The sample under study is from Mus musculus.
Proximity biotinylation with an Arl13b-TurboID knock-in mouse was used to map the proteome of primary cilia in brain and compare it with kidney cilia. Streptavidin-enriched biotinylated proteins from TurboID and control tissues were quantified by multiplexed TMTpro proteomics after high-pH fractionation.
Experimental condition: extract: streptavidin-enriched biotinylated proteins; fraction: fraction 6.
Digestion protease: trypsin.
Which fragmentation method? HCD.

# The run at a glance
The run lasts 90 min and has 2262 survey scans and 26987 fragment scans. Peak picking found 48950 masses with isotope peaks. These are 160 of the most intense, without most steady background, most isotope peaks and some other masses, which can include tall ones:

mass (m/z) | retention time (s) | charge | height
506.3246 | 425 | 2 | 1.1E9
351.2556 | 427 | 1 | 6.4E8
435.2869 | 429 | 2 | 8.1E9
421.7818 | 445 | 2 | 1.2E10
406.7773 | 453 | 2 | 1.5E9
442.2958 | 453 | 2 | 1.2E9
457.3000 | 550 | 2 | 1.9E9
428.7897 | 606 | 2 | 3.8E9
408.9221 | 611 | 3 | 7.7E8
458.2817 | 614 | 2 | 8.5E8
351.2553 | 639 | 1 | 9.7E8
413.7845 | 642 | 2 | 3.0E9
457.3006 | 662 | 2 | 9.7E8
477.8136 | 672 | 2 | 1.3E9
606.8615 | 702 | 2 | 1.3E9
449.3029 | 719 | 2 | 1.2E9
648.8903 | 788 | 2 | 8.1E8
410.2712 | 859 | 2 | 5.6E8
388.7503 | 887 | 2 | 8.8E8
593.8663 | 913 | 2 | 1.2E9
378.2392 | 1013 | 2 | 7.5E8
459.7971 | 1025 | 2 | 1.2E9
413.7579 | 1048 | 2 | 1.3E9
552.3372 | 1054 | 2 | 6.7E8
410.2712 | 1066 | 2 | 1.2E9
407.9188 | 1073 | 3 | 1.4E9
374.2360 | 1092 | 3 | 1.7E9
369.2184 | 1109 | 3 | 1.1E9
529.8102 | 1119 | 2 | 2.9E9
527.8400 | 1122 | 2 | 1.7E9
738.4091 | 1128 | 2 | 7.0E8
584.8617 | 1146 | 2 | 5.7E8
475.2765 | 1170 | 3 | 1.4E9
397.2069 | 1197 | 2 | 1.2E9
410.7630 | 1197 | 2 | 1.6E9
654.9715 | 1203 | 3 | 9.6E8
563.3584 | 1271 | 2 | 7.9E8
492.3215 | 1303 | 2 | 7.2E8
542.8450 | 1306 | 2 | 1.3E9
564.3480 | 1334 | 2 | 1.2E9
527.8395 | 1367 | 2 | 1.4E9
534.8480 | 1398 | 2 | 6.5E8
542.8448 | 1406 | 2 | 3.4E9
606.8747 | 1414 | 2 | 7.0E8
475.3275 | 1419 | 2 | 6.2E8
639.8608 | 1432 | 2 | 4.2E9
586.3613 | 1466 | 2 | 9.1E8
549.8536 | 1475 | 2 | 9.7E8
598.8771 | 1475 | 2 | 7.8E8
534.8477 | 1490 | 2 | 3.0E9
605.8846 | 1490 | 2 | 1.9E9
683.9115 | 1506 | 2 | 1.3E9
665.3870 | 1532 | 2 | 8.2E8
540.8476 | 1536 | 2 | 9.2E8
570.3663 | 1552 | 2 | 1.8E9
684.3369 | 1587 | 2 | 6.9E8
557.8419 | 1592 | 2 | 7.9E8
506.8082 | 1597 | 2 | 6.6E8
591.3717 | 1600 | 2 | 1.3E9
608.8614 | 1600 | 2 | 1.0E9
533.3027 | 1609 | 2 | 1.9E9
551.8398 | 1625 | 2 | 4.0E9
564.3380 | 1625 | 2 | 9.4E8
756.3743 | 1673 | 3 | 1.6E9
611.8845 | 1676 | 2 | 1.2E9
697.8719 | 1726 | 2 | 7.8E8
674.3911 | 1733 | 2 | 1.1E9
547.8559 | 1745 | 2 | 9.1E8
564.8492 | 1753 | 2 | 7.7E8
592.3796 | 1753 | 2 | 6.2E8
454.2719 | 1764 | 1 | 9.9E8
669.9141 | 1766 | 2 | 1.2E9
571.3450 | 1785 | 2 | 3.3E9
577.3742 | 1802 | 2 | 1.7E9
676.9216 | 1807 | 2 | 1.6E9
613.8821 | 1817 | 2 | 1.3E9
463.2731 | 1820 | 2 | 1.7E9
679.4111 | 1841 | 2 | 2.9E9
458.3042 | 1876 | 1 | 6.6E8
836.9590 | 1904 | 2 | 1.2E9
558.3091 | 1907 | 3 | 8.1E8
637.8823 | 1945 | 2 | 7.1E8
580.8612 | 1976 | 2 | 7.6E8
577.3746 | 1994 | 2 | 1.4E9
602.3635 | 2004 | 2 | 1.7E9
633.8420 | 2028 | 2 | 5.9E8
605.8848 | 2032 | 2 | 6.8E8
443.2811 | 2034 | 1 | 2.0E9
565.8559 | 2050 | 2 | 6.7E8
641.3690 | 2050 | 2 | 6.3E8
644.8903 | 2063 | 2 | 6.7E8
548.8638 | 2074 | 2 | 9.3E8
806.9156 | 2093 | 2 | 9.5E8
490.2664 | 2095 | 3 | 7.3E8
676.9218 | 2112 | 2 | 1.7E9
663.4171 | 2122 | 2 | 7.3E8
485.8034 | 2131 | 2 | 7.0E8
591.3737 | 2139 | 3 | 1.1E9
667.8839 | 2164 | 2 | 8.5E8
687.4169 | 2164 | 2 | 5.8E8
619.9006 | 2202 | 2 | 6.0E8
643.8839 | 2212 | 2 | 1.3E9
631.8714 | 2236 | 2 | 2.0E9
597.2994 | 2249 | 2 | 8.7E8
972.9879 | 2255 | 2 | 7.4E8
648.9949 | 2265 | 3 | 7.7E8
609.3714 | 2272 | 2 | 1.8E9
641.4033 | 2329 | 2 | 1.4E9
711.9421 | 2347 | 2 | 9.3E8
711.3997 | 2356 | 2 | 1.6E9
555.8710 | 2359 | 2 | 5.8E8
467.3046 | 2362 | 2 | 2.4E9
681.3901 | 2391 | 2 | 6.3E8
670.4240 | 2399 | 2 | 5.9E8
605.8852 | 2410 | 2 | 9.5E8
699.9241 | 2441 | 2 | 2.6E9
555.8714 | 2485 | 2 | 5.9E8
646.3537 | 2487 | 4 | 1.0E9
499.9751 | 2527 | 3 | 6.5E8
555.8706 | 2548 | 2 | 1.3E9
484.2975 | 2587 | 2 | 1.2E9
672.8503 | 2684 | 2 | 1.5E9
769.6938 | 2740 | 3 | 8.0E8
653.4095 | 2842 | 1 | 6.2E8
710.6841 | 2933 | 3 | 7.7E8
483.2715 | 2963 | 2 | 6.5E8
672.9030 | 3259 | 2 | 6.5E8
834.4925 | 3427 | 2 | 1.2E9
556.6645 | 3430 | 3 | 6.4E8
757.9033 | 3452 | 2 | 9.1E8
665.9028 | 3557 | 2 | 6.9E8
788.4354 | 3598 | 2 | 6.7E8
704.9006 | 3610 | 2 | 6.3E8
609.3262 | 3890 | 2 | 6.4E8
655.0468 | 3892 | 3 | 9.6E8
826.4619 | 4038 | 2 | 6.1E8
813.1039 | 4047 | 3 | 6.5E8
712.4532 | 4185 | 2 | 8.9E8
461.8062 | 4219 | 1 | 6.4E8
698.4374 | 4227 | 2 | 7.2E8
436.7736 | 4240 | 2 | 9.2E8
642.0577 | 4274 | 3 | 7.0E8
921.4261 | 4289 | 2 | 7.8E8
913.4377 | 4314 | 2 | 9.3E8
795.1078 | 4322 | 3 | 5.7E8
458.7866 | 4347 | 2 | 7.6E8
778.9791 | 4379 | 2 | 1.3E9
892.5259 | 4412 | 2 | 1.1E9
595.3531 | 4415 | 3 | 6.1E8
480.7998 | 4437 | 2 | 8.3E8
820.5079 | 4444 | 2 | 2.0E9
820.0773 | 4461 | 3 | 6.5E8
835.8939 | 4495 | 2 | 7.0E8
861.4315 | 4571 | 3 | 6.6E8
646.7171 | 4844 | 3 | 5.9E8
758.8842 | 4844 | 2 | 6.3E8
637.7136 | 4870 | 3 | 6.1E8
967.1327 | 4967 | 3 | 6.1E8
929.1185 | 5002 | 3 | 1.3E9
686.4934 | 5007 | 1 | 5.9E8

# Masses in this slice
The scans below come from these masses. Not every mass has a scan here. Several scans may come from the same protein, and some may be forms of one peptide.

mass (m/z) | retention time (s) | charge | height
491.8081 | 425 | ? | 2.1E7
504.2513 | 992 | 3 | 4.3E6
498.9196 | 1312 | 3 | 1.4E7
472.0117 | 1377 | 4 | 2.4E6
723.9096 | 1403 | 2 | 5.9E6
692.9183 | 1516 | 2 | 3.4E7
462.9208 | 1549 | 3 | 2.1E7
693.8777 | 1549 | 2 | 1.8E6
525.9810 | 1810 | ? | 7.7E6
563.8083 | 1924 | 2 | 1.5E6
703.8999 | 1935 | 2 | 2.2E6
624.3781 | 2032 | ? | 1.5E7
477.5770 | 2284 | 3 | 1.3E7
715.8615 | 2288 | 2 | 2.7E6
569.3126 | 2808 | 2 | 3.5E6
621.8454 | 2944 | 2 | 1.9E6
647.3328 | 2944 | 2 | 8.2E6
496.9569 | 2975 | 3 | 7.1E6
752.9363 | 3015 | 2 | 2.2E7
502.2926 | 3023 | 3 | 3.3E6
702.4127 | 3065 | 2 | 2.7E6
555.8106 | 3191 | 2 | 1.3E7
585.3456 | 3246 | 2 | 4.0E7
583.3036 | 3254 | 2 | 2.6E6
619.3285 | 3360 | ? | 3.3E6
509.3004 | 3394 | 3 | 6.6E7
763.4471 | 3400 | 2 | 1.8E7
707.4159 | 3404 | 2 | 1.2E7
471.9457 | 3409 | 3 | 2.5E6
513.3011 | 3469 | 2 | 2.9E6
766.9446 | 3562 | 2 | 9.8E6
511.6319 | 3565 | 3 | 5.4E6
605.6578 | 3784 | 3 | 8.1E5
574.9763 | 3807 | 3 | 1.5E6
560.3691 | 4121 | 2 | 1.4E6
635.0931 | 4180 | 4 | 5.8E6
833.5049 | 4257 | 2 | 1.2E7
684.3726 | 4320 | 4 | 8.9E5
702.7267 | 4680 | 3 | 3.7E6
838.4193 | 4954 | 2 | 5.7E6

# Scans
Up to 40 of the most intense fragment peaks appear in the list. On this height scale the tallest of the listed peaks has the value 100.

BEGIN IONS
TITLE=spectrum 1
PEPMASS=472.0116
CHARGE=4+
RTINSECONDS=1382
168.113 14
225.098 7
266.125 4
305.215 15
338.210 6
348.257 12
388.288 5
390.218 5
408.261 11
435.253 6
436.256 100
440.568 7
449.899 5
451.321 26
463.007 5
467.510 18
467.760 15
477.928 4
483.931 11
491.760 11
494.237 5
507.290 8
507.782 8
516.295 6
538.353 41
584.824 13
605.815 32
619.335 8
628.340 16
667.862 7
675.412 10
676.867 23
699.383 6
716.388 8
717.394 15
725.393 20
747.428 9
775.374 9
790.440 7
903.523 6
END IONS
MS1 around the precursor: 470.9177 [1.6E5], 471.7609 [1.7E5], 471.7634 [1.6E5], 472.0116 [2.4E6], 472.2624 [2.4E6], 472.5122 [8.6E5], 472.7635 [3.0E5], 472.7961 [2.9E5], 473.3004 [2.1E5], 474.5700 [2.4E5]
Best candidate: (tmtpro)-MPPSHQLDHSK(tmtpro)
Posterior probability: 99%
Matched peaks:
int SH: 225.098
int HQ: 266.125
cleaved tag: 305.215
y3(2+): 338.210
y7(3+): 390.218
a1: 408.261
b1: 436.256
b9(3+): 449.899
y1: 451.321
parent-18(4+): 467.510
parent-17(4+): 467.760
y10(3+): 483.931
b6(2+): 491.760
int HQLD: 494.237
y6-18(2+): 507.290
y6-17(2+): 507.782
y6(2+): 516.295
y2: 538.353
y7(2+): 584.824
b8(2+): 605.815
y8-18(2+): 619.335
y8(2+): 628.340
y9-18(2+): 667.862
y3: 675.412
y9(2+): 676.867
b4-18: 699.383
y10-18(2+): 716.388
b4: 717.394
y10(2+): 725.393
y4: 790.440
y5: 903.523

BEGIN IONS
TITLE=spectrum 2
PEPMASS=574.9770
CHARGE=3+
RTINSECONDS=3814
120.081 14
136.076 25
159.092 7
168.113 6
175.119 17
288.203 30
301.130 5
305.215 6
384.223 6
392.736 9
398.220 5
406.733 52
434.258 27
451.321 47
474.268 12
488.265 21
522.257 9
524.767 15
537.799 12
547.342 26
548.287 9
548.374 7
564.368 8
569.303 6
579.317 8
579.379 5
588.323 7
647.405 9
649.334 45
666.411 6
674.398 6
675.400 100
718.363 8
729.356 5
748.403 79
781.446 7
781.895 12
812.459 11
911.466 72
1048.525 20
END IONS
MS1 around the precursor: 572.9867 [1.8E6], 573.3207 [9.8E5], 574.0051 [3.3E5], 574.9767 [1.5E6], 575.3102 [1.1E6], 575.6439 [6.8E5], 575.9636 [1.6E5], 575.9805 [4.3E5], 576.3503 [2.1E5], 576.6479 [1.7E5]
Best candidate: (tmtpro)-ELQHYVTMELR
Posterior probability: 99%
Matched peaks:
imm. Y: 136.076
y1: 175.119
y2: 288.203
int HY: 301.130
cleaved tag: 305.215
b4-17(2+): 398.220
b4(2+): 406.733
b1: 434.258
b5(2+): 488.265
y8(2+): 524.767
b6(2+): 537.799
b2: 547.342
y4: 548.287
parent-17(3+): 569.303
b7-18(2+): 579.317
b7(2+): 588.323
a3: 647.405
y5: 649.334
b3: 675.400
b9(2+): 718.363
y6: 748.403
b4: 812.459
y7: 911.466
y8: 1048.525

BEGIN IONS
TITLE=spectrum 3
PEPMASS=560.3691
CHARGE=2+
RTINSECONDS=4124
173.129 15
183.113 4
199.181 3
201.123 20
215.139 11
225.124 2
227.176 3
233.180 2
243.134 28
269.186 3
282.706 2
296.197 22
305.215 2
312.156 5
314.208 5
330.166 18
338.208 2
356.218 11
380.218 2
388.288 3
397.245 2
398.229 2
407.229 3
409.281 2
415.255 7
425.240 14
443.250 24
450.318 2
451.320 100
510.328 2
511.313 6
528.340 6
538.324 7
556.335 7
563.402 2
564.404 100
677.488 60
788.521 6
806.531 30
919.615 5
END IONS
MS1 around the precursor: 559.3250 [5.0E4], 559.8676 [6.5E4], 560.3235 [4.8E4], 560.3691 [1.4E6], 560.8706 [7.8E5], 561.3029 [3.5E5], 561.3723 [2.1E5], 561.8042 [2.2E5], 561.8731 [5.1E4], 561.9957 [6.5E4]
Best candidate: LSLELLK(tmtpro)
Posterior probability: 98%
Matched peaks:
a2: 173.129
b2-18: 183.113
int LL-28: 199.181
b2: 201.123
int LE-28: 215.139
int LE-18: 225.124
int LL: 227.176
int LE: 243.134
b3-18: 296.197
cleaved tag: 305.215
int SLE-18: 312.156
b3: 314.208
int SLE: 330.166
int LEL-18: 338.208
int LEL: 356.218
a4: 415.255
b4-18: 425.240
b4: 443.250
y1: 451.320
a5: 528.340
b5-18: 538.324
b5: 556.335
y2: 564.404
y3: 677.488
y4-18: 788.521
y4: 806.531
y5: 919.615

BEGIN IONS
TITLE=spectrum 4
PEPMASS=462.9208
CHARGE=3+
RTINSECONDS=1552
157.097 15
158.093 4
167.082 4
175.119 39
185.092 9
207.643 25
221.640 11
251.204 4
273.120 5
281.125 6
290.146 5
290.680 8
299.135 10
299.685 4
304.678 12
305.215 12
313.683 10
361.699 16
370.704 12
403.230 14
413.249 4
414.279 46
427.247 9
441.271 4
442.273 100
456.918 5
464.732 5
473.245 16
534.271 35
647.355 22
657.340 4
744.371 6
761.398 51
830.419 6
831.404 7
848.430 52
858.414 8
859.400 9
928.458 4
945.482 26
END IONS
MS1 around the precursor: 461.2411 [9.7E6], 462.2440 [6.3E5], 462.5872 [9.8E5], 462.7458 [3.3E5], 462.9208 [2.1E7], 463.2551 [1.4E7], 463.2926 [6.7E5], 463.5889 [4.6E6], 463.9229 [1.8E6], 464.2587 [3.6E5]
Best candidate: (tmtpro)-HPSNLMLDR
Posterior probability: 99%
Matched peaks:
int PS-28: 157.097
y1-17: 158.093
int PS-18: 167.082
y1: 175.119
int PS: 185.092
b1(2+): 221.640
y2-17: 273.120
int PSN-18: 281.125
y2: 290.146
int PSN: 299.135
b3-18(2+): 304.678
cleaved tag: 305.215
b3(2+): 313.683
b4-18(2+): 361.699
b4(2+): 370.704
y3: 403.230
a1: 414.279
b5(2+): 427.247
b1: 442.273
parent-18(3+): 456.918
y8-17(2+): 464.732
y8(2+): 473.245
y4: 534.271
y5: 647.355
y6-17: 744.371
y6: 761.398
y7-18: 830.419
y7-17: 831.404
y7: 848.430
y8-17: 928.458
y8: 945.482

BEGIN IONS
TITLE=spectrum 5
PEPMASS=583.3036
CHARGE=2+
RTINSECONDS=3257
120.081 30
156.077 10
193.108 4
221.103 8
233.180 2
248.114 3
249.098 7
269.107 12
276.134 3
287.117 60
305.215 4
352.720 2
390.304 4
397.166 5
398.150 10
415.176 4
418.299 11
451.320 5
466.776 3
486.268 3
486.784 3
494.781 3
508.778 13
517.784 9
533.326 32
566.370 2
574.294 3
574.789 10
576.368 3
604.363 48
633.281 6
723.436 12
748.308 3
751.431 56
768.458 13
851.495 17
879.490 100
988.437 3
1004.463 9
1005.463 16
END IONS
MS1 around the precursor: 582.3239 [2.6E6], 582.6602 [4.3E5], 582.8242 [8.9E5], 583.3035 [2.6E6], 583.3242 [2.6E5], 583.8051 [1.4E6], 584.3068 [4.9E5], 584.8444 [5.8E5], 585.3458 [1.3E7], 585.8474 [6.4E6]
Best candidate: (tmtpro)-IDAFQHM
Posterior probability: 99%
Matched peaks:
imm. F: 120.081
y2-18: 269.107
int FQ: 276.134
y2: 287.117
cleaved tag: 305.215
a1: 390.304
y3-18: 397.166
y3-17: 398.150
y3: 415.176
b1: 418.299
b6(2+): 508.778
b2: 533.326
parent-18(2+): 574.294
parent-17(2+): 574.789
a3: 576.368
b3: 604.363
y5: 633.281
a4: 723.436
y6: 748.308
b4: 751.431
a5: 851.495
b5: 879.490

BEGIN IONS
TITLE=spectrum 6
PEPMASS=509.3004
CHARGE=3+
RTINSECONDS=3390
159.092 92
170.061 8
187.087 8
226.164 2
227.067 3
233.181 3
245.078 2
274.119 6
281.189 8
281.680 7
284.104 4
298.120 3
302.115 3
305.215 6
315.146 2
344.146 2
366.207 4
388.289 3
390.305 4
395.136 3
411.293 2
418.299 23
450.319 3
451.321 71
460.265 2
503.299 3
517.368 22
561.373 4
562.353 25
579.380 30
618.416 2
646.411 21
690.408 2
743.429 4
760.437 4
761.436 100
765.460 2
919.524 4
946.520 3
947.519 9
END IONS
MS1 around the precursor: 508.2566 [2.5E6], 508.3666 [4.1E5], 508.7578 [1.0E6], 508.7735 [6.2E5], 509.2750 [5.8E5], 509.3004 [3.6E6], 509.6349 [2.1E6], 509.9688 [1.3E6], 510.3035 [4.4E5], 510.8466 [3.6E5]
Best candidate: (tmtpro)-IVEDWQK(tmtpro)
Posterior probability: 99%
Matched peaks:
imm. W: 159.092
y1(2+): 226.164
int ED-18: 227.067
int ED: 245.078
int DW-28: 274.119
y2-17(2+): 281.680
int DW: 302.115
cleaved tag: 305.215
int WQ: 315.146
int VED: 344.146
a1: 390.305
b1: 418.299
y1: 451.321
parent-18(3+): 503.299
b2: 517.368
y2-18: 561.373
y2-17: 562.353
y2: 579.380
a3: 618.416
b3: 646.411
b4-18: 743.429
b4: 761.436
y3: 765.460
a5: 919.524
b5: 947.519

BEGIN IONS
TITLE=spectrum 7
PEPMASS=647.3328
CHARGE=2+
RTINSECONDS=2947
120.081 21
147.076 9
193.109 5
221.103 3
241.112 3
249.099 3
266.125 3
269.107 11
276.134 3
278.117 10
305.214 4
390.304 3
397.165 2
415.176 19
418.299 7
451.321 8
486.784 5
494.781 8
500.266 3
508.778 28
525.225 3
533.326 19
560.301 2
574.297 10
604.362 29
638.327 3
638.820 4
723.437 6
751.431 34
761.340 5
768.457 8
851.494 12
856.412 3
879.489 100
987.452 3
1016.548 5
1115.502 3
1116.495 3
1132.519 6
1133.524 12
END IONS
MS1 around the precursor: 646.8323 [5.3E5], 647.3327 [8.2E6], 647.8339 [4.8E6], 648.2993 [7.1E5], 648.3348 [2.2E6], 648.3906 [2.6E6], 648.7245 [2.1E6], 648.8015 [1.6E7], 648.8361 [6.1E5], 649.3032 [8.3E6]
Compared with scan 5, the neutral mass is about 128.06 Da heavier. Recurring here: that scan's b1, b2, b3, b4, b5 and b6(2+). Moved by the same mass: scan 5's y2 to 415.176 (y3 here), y5 to 761.340 (y6 here).
Best candidate: (tmtpro)-IDAFQHMQ
Posterior probability: 99%
Matched peaks:
imm. F: 120.081
y1: 147.076
int HM-28: 241.112
int QH: 266.125
int HM: 269.107
int FQ: 276.134
y2: 278.117
cleaved tag: 305.214
a1: 390.304
y3-18: 397.165
y3: 415.176
b1: 418.299
b6-17(2+): 500.266
b6(2+): 508.778
y4-18: 525.225
b2: 533.326
b7(2+): 574.297
b3: 604.362
parent-18(2+): 638.327
parent-17(2+): 638.820
a4: 723.437
b4: 751.431
y6: 761.340
a5: 851.494
b5: 879.489
b6: 1016.548

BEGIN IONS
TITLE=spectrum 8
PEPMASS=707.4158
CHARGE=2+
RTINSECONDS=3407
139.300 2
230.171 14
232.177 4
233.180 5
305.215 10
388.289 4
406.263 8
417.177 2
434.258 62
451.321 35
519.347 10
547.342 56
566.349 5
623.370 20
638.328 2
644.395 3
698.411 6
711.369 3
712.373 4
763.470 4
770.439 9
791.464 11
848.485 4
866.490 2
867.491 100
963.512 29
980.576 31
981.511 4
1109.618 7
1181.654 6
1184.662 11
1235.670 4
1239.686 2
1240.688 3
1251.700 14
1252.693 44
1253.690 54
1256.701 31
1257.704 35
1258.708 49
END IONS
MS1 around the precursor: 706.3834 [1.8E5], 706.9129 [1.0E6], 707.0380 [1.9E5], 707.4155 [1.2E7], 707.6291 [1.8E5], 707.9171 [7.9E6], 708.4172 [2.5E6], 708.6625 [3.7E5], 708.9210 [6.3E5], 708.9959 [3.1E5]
Best candidate: (tmtpro)-ELPFGDK(tmtpro)
Posterior probability: 99%
Matched peaks:
cleaved tag: 305.215
a1: 406.263
int PFGD: 417.177
b1: 434.258
y1: 451.321
a2: 519.347
b2: 547.342
y2: 566.349
y3: 623.370
b3: 644.395
parent-18(2+): 698.411
a4: 763.470
y4: 770.439
b4: 791.464
b5: 848.485
y5: 867.491
b6: 963.512
y6: 980.576

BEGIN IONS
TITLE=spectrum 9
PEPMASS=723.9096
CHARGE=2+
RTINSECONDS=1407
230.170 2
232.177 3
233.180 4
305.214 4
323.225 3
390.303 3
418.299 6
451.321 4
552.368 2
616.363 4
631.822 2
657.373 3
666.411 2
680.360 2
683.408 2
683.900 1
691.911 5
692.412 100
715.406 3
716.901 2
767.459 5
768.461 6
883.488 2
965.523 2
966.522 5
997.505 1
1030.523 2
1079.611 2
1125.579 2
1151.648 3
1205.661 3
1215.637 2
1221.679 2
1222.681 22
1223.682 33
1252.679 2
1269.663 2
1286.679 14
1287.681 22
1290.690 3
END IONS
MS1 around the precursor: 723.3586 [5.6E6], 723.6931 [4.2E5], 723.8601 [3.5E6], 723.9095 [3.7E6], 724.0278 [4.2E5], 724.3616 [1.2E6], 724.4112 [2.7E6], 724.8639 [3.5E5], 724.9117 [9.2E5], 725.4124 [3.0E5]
Best candidate: (tmtpro)-LM(ox)DTNTK(tmtpro)
Posterior probability: 90%
Matched peaks:
cleaved tag: 305.214
a1: 390.303
b1: 418.299
y1: 451.321
y2: 552.368
b3-64: 616.363
y3: 666.411
b3: 680.360
parent-64(2+): 691.911
y4: 767.459
y6-64: 965.523

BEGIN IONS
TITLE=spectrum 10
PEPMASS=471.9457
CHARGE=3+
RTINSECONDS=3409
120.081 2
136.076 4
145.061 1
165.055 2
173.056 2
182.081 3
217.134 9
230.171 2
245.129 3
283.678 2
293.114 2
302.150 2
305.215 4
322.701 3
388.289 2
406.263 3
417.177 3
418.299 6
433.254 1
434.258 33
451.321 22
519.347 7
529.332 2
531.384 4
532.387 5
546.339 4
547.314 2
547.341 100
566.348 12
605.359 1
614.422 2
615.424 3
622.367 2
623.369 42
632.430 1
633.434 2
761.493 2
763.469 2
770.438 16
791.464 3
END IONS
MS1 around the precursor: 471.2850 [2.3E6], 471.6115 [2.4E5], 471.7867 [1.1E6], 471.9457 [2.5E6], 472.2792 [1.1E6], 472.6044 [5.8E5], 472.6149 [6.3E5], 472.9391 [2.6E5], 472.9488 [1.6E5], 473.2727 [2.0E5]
The same neutral mass as scan 8, at another charge and at about the same time. The peaks in common include scan 8's b1, b2, b4, y1, y2, y3 and y4.
Best candidate: (tmtpro)-ELPFGDK(tmtpro)
Posterior probability: 99%
Matched peaks:
imm. F: 120.081
int GD-28: 145.061
int GD: 173.056
int PF-28: 217.134
int PF: 245.129
y2(2+): 283.678
int PFG: 302.150
cleaved tag: 305.215
a1: 406.263
int PFGD: 417.177
b1: 434.258
y1: 451.321
a2: 519.347
b2-18: 529.332
b2: 547.341
y2: 566.348
y3-18: 605.359
y3: 623.369
a4: 763.469
y4: 770.438
b4: 791.464

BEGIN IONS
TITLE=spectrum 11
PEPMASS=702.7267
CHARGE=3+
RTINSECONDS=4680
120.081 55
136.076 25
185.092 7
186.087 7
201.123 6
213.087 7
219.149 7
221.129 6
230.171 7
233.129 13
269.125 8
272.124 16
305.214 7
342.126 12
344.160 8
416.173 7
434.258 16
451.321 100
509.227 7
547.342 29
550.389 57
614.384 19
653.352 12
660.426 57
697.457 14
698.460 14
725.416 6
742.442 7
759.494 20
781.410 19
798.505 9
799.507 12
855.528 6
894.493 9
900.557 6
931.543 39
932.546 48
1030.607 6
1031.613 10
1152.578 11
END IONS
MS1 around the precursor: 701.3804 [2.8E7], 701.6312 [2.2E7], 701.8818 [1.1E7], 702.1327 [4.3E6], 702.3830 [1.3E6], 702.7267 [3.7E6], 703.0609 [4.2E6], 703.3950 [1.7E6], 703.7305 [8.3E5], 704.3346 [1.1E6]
Best candidate: (tmtpro)-M(ox)LSELEEVIQYK(tmtpro)
Posterior probability: 99%
Matched peaks:
imm. Y: 136.076
cleaved tag: 305.214
y1: 451.321
y2: 614.384
y3-17: 725.416
y3: 742.442
b4: 781.410
y4: 855.528
b5: 894.493
b7: 1152.578

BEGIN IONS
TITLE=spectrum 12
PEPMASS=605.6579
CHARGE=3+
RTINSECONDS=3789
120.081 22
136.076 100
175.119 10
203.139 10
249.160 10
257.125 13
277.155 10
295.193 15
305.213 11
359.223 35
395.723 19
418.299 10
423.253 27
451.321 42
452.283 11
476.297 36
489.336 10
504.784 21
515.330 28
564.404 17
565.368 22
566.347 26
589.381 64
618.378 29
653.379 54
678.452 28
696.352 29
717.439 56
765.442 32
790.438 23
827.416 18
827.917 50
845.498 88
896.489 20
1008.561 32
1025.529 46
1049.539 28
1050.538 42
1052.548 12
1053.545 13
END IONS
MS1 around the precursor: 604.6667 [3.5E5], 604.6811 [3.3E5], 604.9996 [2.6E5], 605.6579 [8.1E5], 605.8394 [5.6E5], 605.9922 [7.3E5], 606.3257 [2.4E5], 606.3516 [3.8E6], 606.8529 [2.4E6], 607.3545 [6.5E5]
Best candidate: (tmtpro)-LAEFMEHSDK(tmtpro)
Posterior probability: 99%
Matched peaks:
imm. F: 120.081
cleaved tag: 305.213
y4(2+): 395.723
b1: 418.299
y1: 451.321
b2: 489.336
y2: 566.347
b3: 618.378
y3: 653.379
b4: 765.442
y4: 790.438
b5: 896.489
b6: 1025.529

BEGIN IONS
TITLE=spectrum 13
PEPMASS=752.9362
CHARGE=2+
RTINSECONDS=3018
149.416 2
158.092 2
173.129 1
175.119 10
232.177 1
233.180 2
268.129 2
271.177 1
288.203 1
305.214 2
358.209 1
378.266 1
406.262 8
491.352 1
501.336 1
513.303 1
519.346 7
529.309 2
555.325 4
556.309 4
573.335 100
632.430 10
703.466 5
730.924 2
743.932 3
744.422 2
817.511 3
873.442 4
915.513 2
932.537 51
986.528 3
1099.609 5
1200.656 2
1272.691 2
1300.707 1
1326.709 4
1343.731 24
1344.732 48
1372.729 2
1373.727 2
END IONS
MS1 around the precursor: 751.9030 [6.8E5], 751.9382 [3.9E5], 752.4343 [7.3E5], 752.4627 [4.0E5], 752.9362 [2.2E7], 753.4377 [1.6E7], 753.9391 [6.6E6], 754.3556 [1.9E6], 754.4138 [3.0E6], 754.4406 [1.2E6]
Best candidate: (tmtpro)-TLLANDPTSLR
Posterior probability: 99%
Matched peaks:
y1-17: 158.092
y1: 175.119
y2-17: 271.177
y2: 288.203
cleaved tag: 305.214
y3-17: 358.209
a1: 378.266
b1: 406.262
a2: 491.352
b2-18: 501.336
b2: 519.346
y5-18: 555.325
y5-17: 556.309
y5: 573.335
b3: 632.430
b4: 703.466
parent-18(2+): 743.932
parent-17(2+): 744.422
b5: 817.511
y8: 873.442
b6-17: 915.513
b6: 932.537
y9: 986.528
y10: 1099.609

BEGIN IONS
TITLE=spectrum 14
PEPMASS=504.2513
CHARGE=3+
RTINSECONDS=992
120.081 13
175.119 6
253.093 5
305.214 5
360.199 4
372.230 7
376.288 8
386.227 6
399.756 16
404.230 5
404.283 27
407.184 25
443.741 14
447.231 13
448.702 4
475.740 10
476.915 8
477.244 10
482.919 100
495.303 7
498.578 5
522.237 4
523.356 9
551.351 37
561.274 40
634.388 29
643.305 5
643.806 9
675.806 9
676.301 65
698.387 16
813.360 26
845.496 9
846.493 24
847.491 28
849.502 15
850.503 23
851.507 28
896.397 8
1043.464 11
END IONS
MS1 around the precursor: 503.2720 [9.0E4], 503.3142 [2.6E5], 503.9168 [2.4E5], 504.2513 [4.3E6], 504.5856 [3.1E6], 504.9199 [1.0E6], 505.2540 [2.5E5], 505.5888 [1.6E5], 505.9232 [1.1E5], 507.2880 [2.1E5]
Best candidate: (tmtpro)-VFM(ox)HDNSQGR
Posterior probability: 99%
Matched peaks:
imm. F: 120.081
y1: 175.119
int HD: 253.093
cleaved tag: 305.214
y3: 360.199
a1: 376.288
b1: 404.283
y7(2+): 407.184
y4: 447.231
b5(2+): 475.740
parent-64(3+): 482.919
parent-17(3+): 498.578
a2: 523.356
b2: 551.351
y5: 561.274
b3-64: 634.388
y6: 676.301
b3: 698.387
y7: 813.360
y8-64: 896.397
y9-64: 1043.464

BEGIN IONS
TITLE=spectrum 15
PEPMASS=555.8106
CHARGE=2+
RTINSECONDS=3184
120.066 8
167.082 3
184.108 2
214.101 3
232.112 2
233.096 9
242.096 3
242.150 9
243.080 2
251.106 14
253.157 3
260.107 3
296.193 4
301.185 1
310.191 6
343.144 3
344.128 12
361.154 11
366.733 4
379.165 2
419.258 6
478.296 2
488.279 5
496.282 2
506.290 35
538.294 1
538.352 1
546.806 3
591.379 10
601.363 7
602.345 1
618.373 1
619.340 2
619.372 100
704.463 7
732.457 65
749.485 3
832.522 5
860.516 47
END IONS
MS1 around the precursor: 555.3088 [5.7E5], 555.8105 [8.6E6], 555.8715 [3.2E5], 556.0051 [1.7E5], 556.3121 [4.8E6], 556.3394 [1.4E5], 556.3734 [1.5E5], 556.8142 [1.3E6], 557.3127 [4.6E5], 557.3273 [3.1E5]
Best candidate: (tmtpro)-NSLIQMT
Posterior probability: 99%
Matched peaks:
y1: 120.066
int QM-28: 232.112
y2-18: 233.096
int IQ: 242.150
y2: 251.106
int QM: 260.107
y3-18: 361.154
y3: 379.165
b1: 419.258
a2: 478.296
b2-18: 488.279
b2: 506.290
parent-18(2+): 546.806
a3: 591.379
b3-18: 601.363
b3-17: 602.345
b3: 619.372
a4: 704.463
b4: 732.457
a5: 832.522
b5: 860.516

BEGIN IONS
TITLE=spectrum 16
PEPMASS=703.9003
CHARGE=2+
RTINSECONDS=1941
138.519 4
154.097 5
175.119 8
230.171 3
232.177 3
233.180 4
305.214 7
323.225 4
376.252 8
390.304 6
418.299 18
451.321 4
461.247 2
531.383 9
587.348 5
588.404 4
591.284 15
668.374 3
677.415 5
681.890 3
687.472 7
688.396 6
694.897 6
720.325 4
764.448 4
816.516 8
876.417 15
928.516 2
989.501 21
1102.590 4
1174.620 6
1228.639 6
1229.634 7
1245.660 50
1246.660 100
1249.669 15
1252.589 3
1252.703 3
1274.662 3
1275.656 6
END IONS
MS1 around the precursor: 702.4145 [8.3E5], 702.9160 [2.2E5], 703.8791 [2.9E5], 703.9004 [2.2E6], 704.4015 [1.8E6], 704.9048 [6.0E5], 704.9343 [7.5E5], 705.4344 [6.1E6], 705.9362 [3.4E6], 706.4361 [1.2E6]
Best candidate: (tmtpro)-LIGVEGGNSTR
Posterior probability: 99%
Matched peaks:
y1: 175.119
cleaved tag: 305.214
a1: 390.304
b1: 418.299
b2: 531.383
b3: 588.404
y6: 591.284
b4: 687.472
parent-18(2+): 694.897
y7: 720.325
b5: 816.516
y9: 876.417
y10: 989.501

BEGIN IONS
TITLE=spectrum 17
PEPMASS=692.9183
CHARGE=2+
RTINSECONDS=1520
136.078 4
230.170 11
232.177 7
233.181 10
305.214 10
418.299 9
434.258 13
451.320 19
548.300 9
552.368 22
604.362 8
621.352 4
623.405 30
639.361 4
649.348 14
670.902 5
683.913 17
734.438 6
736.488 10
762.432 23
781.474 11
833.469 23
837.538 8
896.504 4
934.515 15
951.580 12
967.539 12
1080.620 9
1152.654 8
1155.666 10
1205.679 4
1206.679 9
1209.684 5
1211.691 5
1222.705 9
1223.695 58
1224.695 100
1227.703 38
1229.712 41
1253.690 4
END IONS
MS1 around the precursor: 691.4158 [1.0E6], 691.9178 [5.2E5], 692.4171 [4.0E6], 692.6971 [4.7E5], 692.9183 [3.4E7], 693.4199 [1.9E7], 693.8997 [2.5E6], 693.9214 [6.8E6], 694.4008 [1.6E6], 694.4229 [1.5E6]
Best candidate: (tmtpro)-ENTLATK(tmtpro)
Posterior probability: 95%
Matched peaks:
cleaved tag: 305.214
b1: 434.258
y1: 451.320
b2: 548.300
y2: 552.368
a3: 621.352
y3: 623.405
b3: 649.348
parent-18(2+): 683.913
a4: 734.438
y4: 736.488
b4: 762.432
b5: 833.469
y5: 837.538
b6: 934.515
y6: 951.580

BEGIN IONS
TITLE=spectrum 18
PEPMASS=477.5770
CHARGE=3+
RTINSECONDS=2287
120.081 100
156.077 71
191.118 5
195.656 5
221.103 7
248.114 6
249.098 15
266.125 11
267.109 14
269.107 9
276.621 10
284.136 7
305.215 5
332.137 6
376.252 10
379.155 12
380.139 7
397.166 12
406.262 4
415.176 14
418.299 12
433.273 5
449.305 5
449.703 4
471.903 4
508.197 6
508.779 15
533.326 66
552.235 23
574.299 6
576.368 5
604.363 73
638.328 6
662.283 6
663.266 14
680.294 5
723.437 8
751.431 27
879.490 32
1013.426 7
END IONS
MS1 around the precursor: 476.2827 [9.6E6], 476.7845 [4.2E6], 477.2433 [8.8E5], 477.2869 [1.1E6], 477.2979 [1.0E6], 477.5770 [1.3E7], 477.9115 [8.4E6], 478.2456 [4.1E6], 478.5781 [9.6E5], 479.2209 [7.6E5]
Compared with scan 7, the neutral mass is about 137.06 Da heavier. Recurring here: that scan's b1, b2, b3, b4, b5, b6(2+) and b7(2+). Moved by the same mass: scan 7's y1 to 284.136 (y2 here), y2 to 415.176 (y3 here), y3 to 552.235 (y4 here).
Best candidate: (tmtpro)-IDAFQHMQH
Posterior probability: 99%
Matched peaks:
imm. F: 120.081
y1: 156.077
y2-18: 266.125
y2-17: 267.109
int HM: 269.107
y4(2+): 276.621
y2: 284.136
cleaved tag: 305.215
y5-17(2+): 332.137
y3-18: 397.166
y3: 415.176
b1: 418.299
y7(2+): 449.703
parent-17(3+): 471.903
b6(2+): 508.779
b2: 533.326
y4: 552.235
b7(2+): 574.299
a3: 576.368
b3: 604.363
b8(2+): 638.328
y5-17: 663.266
y5: 680.294
a4: 723.437
b4: 751.431
b5: 879.490
y8: 1013.426

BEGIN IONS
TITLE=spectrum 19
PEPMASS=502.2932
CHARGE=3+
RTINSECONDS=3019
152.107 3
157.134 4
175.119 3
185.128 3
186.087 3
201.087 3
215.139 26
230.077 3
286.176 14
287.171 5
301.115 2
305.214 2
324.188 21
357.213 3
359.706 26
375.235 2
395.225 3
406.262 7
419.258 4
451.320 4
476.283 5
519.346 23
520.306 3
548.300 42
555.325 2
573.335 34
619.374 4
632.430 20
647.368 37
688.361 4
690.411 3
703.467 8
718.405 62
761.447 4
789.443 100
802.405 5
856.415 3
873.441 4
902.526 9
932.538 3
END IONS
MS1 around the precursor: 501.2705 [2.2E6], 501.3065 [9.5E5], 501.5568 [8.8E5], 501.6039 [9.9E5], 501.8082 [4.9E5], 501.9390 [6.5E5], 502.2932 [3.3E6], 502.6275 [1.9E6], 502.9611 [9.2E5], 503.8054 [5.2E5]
Same neutral mass as scan 13, at another charge and at about the same time. Recurring here: scan 13's b1, b2, b3, b4, b6, y1, y5 and y8.
Best candidate: (tmtpro)-TLLANDPTSLR
Posterior probability: 99%
Matched peaks:
y1: 175.119
y5(2+): 287.171
int AND: 301.115
cleaved tag: 305.214
y3: 375.235
b1: 406.262
y4: 476.283
b2: 519.346
y5-18: 555.325
y5: 573.335
b3: 632.430
y6: 688.361
b4: 703.467
y7: 802.405
y8-17: 856.415
y8: 873.441
b6: 932.538

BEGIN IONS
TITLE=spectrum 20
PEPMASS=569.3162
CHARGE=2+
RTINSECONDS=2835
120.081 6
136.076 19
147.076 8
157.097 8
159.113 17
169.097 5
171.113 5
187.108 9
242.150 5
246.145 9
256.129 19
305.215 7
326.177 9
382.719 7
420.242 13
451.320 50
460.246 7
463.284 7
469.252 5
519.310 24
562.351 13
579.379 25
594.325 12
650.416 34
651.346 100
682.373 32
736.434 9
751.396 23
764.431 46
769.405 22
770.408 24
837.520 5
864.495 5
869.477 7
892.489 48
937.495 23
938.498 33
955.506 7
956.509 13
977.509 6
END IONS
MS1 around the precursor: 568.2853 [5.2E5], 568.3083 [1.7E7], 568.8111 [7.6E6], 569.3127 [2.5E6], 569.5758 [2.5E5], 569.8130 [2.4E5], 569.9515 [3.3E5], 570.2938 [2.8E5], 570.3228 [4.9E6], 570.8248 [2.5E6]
Best candidate: (tmtpro)-GTMGLQVGA
Posterior probability: 99%
Matched peaks:
y2: 147.076
y3: 246.145
cleaved tag: 305.215
b2: 463.284
b3: 594.325
b4: 651.346
a5: 736.434
b5: 764.431
a6: 864.495
b6: 892.489

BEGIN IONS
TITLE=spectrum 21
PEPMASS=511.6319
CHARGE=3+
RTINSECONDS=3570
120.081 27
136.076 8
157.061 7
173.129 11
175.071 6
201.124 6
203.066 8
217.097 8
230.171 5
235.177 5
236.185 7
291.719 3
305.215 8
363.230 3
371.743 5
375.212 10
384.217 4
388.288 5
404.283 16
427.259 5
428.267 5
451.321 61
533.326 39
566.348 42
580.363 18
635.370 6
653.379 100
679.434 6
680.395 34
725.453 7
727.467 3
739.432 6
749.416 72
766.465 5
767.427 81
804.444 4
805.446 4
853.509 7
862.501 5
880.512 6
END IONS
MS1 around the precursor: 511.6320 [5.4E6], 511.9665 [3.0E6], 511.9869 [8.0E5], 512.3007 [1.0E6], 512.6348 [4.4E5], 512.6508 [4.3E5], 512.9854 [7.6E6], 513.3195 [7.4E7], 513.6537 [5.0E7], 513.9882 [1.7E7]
Best candidate: (tmtpro)-VEFSISDK(tmtpro)
Posterior probability: 99%
Matched peaks:
imm. F: 120.081
int SI-28: 173.129
int SD-28: 175.071
int SI: 201.124
int SD: 203.066
cleaved tag: 305.215
b1: 404.283
y1: 451.321
b2: 533.326
y2: 566.348
y3-18: 635.370
y3: 653.379
b3: 680.395
a4: 739.432
b4-18: 749.416
y4: 766.465
b4: 767.427
b5-18: 862.501
b5: 880.512

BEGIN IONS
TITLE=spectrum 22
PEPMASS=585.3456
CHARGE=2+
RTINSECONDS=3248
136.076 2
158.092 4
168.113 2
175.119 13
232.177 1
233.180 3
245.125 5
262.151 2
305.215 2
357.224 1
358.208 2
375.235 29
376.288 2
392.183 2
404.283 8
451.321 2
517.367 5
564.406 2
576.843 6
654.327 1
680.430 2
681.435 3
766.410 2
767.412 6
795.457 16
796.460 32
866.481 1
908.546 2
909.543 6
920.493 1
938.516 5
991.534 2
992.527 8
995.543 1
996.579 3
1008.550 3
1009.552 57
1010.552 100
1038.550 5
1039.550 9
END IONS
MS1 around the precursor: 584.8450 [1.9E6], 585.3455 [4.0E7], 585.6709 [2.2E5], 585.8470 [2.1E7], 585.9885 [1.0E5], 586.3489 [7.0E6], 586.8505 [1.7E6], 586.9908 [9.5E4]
Best candidate: (tmtpro)-VLYDLSR
Posterior probability: 99%
Matched peaks:
imm. Y: 136.076
y1-17: 158.092
y1: 175.119
y2-17: 245.125
y2: 262.151
cleaved tag: 305.215
y3-18: 357.224
y3-17: 358.208
y3: 375.235
a1: 376.288
int LYD: 392.183
b1: 404.283
b2: 517.367
b3: 680.430
y6: 766.410
b4: 795.457
b5: 908.546

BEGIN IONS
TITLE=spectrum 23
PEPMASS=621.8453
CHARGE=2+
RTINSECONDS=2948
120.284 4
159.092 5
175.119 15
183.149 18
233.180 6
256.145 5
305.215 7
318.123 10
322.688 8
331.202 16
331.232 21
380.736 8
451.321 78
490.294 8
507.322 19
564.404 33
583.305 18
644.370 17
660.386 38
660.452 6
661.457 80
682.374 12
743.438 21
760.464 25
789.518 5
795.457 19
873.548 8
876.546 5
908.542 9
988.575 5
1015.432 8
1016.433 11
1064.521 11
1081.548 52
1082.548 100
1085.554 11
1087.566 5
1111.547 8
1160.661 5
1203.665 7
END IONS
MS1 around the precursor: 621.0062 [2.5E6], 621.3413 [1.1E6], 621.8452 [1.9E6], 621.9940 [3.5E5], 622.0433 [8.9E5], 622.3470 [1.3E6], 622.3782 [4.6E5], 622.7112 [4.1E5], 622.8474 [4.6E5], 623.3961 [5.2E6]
Best candidate: (tmtpro)-YDVLIC(cam)R
Posterior probability: 99%
Matched peaks:
y1: 175.119
cleaved tag: 305.215
y2-17: 318.123
b2: 583.305
y5: 660.386
b3: 682.374
b4: 795.457
b5: 908.542

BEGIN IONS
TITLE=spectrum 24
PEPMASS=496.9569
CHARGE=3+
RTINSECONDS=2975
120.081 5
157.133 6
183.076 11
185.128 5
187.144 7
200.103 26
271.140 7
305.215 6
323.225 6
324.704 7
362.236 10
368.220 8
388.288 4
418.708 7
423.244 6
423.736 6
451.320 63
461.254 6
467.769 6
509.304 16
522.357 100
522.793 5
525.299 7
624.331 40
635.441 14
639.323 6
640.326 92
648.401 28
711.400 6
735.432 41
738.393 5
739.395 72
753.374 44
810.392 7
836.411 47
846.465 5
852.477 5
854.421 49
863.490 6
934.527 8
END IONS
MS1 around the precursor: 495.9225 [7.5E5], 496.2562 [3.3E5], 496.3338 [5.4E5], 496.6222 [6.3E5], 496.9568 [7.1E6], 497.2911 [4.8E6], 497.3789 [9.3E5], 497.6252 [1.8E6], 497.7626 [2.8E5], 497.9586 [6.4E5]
Best candidate: (tmtpro)-GFDETLAK(tmtpro)
Posterior probability: 99%
Matched peaks:
imm. F: 120.081
int LA-28: 157.133
int LA: 185.128
cleaved tag: 305.215
b1: 362.236
y1: 451.320
b2: 509.304
y2: 522.357
b3: 624.331
y3: 635.441
b4: 753.374
b5-18: 836.411
b5: 854.421

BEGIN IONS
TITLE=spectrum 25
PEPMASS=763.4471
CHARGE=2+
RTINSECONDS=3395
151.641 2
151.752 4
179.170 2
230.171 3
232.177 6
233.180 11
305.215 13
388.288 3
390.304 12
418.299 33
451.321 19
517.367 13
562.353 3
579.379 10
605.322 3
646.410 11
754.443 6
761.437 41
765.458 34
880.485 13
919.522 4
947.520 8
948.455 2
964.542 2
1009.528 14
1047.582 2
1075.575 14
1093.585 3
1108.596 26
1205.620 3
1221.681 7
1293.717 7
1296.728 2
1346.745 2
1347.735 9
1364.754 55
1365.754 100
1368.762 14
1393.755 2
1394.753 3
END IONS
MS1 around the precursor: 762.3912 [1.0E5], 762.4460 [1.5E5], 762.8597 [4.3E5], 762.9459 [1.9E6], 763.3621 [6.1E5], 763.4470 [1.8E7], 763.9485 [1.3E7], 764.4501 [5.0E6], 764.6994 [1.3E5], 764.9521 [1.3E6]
Same neutral mass as scan 6, in a different charge state and at about the same time. The peaks in common include scan 6's b1, b2, b3, b4, b5, y1, y2 and y3.
Best candidate: (tmtpro)-IVEDWQK(tmtpro)
Posterior probability: 99%
Matched peaks:
cleaved tag: 305.215
a1: 390.304
b1: 418.299
y1: 451.321
b2: 517.367
y2-17: 562.353
y2: 579.379
b3: 646.410
parent-18(2+): 754.443
b4: 761.437
y3: 765.458
y4: 880.485
a5: 919.522
b5: 947.520
y5: 1009.528
a6: 1047.582
b6: 1075.575
y6: 1108.596

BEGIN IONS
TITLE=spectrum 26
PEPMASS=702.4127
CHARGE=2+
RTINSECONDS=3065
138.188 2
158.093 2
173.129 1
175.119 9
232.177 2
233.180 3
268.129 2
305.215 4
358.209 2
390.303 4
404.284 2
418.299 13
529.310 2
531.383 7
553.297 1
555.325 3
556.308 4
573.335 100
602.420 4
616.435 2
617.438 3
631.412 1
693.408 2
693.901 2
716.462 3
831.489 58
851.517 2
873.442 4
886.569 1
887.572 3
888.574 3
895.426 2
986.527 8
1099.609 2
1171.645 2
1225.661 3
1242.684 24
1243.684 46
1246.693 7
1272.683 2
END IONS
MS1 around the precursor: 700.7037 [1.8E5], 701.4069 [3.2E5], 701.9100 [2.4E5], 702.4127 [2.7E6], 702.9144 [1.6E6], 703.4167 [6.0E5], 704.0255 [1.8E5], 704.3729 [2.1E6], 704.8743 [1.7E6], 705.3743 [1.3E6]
Relative to scan 19, this peptide measures about 101.05 Da lighter. Recurring here: that scan's y1, y5 and y8. Shifted by that mass: scan 19's b2 to 418.299 (b1 here), b3 to 531.383 (b2 here), b4 to 602.420 (b3 here), b6 to 831.489 (b5 here).
Best candidate: (tmtpro)-LLANDPTSLR
Posterior probability: 99%
Matched peaks:
y1-17: 158.093
y1: 175.119
cleaved tag: 305.215
y3-17: 358.209
a1: 390.303
b1: 418.299
b2: 531.383
y5-18: 555.325
y5-17: 556.308
y5: 573.335
b3: 602.420
parent-18(2+): 693.408
parent-17(2+): 693.901
b4: 716.462
b5: 831.489
y8: 873.442
y9: 986.527

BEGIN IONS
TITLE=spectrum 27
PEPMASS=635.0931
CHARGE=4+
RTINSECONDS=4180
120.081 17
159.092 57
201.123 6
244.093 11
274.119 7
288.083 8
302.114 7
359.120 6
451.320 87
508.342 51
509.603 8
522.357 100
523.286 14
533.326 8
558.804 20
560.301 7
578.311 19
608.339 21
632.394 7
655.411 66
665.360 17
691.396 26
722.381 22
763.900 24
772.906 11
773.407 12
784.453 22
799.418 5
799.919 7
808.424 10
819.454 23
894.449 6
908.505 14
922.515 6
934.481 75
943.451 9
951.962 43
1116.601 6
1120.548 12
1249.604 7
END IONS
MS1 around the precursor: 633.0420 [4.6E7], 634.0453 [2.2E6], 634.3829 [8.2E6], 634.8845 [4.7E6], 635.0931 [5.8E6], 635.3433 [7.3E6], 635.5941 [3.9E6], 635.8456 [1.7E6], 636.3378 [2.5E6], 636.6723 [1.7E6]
Best candidate: (tmtpro)-VEVFEHAVNNTAGDDLAK(tmtpro)
Posterior probability: 99%
Matched peaks:
imm. F: 120.081
int AGD: 244.093
int GDD: 288.083
int AGDD: 359.120
y1: 451.320
y2: 522.357
b6(2+): 523.286
b2: 533.326
b7(2+): 558.804
b8(2+): 608.339
b3: 632.394
b9(2+): 665.360
b10(2+): 722.381
b11-18(2+): 763.900
b11(2+): 772.906
b11(2+) isotope: 773.407
b12-18(2+): 799.418
b12-18(2+) isotope: 799.919
b12(2+): 808.424
b14(2+): 894.449
b5: 908.505
y6: 922.515
b15-17(2+): 943.451
b15(2+): 951.962
b7: 1116.601

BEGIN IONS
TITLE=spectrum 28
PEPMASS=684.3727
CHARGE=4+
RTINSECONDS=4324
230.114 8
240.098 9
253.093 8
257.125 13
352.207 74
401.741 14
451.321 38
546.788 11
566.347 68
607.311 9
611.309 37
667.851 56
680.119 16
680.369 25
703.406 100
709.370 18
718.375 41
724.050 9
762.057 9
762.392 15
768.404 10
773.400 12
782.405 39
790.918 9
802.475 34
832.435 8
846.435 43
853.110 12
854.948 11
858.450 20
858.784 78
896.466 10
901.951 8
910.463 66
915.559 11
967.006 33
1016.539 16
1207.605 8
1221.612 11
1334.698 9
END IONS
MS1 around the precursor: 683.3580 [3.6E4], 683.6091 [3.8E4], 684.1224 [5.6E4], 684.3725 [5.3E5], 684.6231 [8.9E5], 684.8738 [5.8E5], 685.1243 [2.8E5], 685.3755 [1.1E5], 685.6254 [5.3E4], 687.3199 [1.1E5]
Best candidate: (tmtpro)-LREEMEEITQQQLVHDK(tmtpro)
Posterior probability: 99%
Matched peaks:
int TQ: 230.114
int HD: 253.093
int QQ: 257.125
y3(2+): 352.207
y4(2+): 401.741
y1: 451.321
b6(2+): 546.788
y2: 566.347
b7(2+): 611.309
b8(2+): 667.851
parent-17(4+): 680.119
parent-17(4+) isotope: 680.369
y3: 703.406
b9-18(2+): 709.370
b9(2+): 718.375
b16(3+): 762.057
b16(3+) isotope: 762.392
b10-18(2+): 773.400
b10(2+): 782.405
y4: 802.475
b11(2+): 846.435
b12-17(2+): 901.951
b12(2+): 910.463
y5: 915.559
b13(2+): 967.006
b14(2+): 1016.539
b7: 1221.612
b8: 1334.698

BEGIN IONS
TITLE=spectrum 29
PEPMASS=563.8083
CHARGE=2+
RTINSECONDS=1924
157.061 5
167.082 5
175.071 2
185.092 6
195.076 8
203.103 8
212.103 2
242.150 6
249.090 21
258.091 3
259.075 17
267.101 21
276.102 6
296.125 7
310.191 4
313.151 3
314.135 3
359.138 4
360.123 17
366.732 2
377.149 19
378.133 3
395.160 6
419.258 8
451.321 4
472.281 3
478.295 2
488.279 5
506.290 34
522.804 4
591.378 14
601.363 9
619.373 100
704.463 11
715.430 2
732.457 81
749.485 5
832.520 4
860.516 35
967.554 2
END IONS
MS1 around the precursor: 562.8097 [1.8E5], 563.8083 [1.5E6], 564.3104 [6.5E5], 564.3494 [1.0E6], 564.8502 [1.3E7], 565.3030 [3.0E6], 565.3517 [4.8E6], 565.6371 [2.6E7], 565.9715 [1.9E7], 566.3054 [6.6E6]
Relative to scan 15, the neutral mass is about 16.00 Da heavier. The peaks in common include scan 15's b1, b2, b3, b4 and b5. Shifted by that mass: scan 15's y2 to 267.101, y3 to 395.160.
Best candidate: (tmtpro)-NSLIQM(ox)T
Posterior probability: 99%
Matched peaks:
y2-64: 203.103
int IQ: 242.150
y2-18: 249.090
y2: 267.101
int QM(ox): 276.102
y3-18: 377.149
y3-17: 378.133
y3: 395.160
b1: 419.258
a2: 478.295
b2-18: 488.279
b2: 506.290
a3: 591.378
b3-18: 601.363
b3: 619.373
a4: 704.463
b4-17: 715.430
b4: 732.457
a5: 832.520
b5: 860.516

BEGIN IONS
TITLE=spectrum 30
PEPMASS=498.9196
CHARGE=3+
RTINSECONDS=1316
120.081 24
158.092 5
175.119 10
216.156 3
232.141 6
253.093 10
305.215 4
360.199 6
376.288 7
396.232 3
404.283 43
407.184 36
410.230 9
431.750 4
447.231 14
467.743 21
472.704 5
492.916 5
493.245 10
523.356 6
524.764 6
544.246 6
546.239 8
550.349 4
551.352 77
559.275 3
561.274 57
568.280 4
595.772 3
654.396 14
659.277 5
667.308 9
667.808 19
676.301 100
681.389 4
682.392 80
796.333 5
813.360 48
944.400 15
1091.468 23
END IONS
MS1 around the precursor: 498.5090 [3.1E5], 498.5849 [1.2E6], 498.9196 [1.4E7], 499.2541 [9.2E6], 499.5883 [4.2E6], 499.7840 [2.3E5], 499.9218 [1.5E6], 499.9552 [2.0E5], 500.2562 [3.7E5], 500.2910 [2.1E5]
Relative to scan 14, this peptide measures about 16.00 Da lighter. The peaks in common include scan 14's b2, y1, y3, y4, y5, y6, y7 and y7(2+). Moved by the same mass, divided by the ion's charge: that scan's b3 to 682.392, b5(2+) to 467.743.
Best candidate: (tmtpro)-VFMHDNSQGR
Posterior probability: 99%
Matched peaks:
imm. F: 120.081
y1-17: 158.092
y1: 175.119
y2: 232.141
int HD: 253.093
cleaved tag: 305.215
y3: 360.199
a1: 376.288
b1: 404.283
y7(2+): 407.184
b4(2+): 410.230
y4: 447.231
b5(2+): 467.743
y8(2+): 472.704
parent-18(3+): 492.916
parent-17(3+): 493.245
a2: 523.356
b6(2+): 524.764
y5-17: 544.246
y9(2+): 546.239
b2: 551.352
b7-18(2+): 559.275
y5: 561.274
b7(2+): 568.280
a3: 654.396
y6-17: 659.277
y6: 676.301
b3: 682.392
y7-17: 796.333
y7: 813.360
y8: 944.400
y9: 1091.468

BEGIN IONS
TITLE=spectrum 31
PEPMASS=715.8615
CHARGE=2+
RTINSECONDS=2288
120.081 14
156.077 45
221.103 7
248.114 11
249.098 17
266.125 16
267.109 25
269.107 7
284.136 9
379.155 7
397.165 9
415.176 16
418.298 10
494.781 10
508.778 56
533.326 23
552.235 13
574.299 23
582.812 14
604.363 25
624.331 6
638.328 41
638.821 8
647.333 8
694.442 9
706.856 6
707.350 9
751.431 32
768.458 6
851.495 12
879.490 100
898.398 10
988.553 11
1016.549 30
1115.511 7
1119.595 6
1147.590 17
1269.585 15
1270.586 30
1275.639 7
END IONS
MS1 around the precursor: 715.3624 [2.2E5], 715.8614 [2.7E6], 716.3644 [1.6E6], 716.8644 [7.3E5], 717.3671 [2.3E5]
The same neutral mass as scan 18, in a different charge state and at about the same time. Shared peaks include that scan's b5, b6(2+), b7(2+), b8(2+), y1, y2, y3 and y4.
Best candidate: (tmtpro)-IDAFQHMQH
Posterior probability: 99%
Matched peaks:
imm. F: 120.081
y1: 156.077
y2-18: 266.125
y2-17: 267.109
int HM: 269.107
y2: 284.136
y3-18: 397.165
y3: 415.176
b1: 418.298
b6(2+): 508.778
b2: 533.326
y4: 552.235
b7(2+): 574.299
b3: 604.363
b8(2+): 638.328
parent-18(2+): 706.856
parent-17(2+): 707.350
b4: 751.431
a5: 851.495
b5: 879.490
y7: 898.398
a6: 988.553
b6: 1016.549
a7: 1119.595
b7: 1147.590
b8: 1275.639

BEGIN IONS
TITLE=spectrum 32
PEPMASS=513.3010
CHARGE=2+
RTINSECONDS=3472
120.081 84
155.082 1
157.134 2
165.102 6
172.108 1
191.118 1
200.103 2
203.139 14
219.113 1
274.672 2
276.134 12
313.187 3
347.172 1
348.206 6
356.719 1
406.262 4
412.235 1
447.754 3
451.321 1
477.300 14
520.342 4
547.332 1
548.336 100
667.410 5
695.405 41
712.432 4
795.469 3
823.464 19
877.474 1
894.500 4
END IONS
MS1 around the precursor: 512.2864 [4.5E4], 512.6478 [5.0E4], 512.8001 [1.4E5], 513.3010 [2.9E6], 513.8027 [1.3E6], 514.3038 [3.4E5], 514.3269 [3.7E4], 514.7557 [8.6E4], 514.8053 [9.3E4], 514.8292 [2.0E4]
Best candidate: (tmtpro)-TAAFQAL
Posterior probability: 99%
Matched peaks:
imm. F: 120.081
int QA-28: 172.108
int AF-28: 191.118
int QA: 200.103
y2: 203.139
int AF: 219.113
int FQ: 276.134
y3-18: 313.187
int AFQ: 347.172
b1: 406.262
b2: 477.300
a3: 520.342
b3: 548.336
a4: 667.410
b4: 695.405
a5: 795.469
b5: 823.464
b6-17: 877.474
b6: 894.500

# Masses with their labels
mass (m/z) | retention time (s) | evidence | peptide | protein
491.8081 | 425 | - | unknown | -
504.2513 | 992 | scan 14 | (tmtpro)-VFM(ox)HDNSQGR | Mtor
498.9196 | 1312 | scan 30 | (tmtpro)-VFMHDNSQGR | Mtor
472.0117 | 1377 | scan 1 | (tmtpro)-MPPSHQLDHSK(tmtpro) | Arhgap1
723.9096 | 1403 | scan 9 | (tmtpro)-LM(ox)DTNTK(tmtpro) | Mtor
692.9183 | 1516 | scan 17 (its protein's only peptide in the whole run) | (tmtpro)-ENTLATK(tmtpro) | Syngap1 (or a close relative) (rests on one peptide)
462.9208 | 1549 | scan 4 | (tmtpro)-HPSNLMLDR | Mtor
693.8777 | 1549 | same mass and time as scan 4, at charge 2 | (tmtpro)-HPSNLMLDR | Mtor
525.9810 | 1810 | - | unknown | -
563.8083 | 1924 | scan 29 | (tmtpro)-NSLIQM(ox)T | Mtor
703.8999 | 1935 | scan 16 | (tmtpro)-LIGVEGGNSTR | Mtor
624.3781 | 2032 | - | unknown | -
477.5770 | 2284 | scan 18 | (tmtpro)-IDAFQHMQH | Mtor
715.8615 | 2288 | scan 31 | (tmtpro)-IDAFQHMQH | Mtor
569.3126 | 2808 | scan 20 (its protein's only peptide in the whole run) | (tmtpro)-GTMGLQVGA | Ap3m2 (rests on one peptide)
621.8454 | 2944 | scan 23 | (tmtpro)-YDVLIC(cam)R | Mtor
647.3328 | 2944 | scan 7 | (tmtpro)-IDAFQHMQ | Mtor
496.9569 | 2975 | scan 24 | (tmtpro)-GFDETLAK(tmtpro) | Mtor
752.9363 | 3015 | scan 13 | (tmtpro)-TLLANDPTSLR | Mtor
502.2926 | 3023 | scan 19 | (tmtpro)-TLLANDPTSLR | Mtor
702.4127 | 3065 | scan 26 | (tmtpro)-LLANDPTSLR | Mtor
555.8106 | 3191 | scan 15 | (tmtpro)-NSLIQMT | Mtor
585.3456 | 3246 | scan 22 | (tmtpro)-VLYDLSR | Mtor
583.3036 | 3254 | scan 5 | (tmtpro)-IDAFQHM | Mtor
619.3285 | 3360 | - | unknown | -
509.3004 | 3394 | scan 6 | (tmtpro)-IVEDWQK(tmtpro) | Mtor
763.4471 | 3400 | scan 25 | (tmtpro)-IVEDWQK(tmtpro) | Mtor
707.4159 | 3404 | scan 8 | (tmtpro)-ELPFGDK(tmtpro) | Csde1
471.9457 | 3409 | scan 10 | (tmtpro)-ELPFGDK(tmtpro) | Csde1
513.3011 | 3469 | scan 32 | (tmtpro)-TAAFQAL | Mtor
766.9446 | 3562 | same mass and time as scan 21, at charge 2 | (tmtpro)-VEFSISDK(tmtpro) | Csde1
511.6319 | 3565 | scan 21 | (tmtpro)-VEFSISDK(tmtpro) | Csde1
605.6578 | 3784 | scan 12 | (tmtpro)-LAEFMEHSDK(tmtpro) | Mtor
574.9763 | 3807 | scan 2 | (tmtpro)-ELQHYVTMELR | Mtor
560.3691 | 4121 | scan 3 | LSLELLK(tmtpro) | Mtor (or a close relative)
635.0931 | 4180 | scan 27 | (tmtpro)-VEVFEHAVNNTAGDDLAK(tmtpro) | Mtor
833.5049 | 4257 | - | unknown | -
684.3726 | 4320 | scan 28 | (tmtpro)-LREEMEEITQQQLVHDK(tmtpro) | Mtor
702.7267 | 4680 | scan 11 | (tmtpro)-M(ox)LSELEEVIQYK(tmtpro) | Mtor
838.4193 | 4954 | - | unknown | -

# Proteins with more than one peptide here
- Scans 2, 3, 4, 5, 6, 7, 9, 11, 12, 13, 14, 15, 16, 18, 19, 22, 23, 24, 25, 26, 27, 28, 29, 30, 31 and 32: 21 peptides of Serine/threonine-protein kinase mTOR (Mtor, Q9JLN9). These scans cover residues 43-53, 93-103, 244-251, 282-298, 385-391, 431-437, 520-526, 1081-1090, 1209-1215, 1287-1293, 1360-1369, 1595-1606, 1629-1635, 1711-1719, 2207-2217, 2284-2301, 2340-2348 and 2431-2437 of its 2549 residues. 1 of the peptides could also come from a close relative.
- Scans 8, 10 and 21: 2 peptides of Cold shock domain-containing protein E1 (Csde1, Q91W50). These scans cover residues 296-302 and 489-496 of its 798 residues.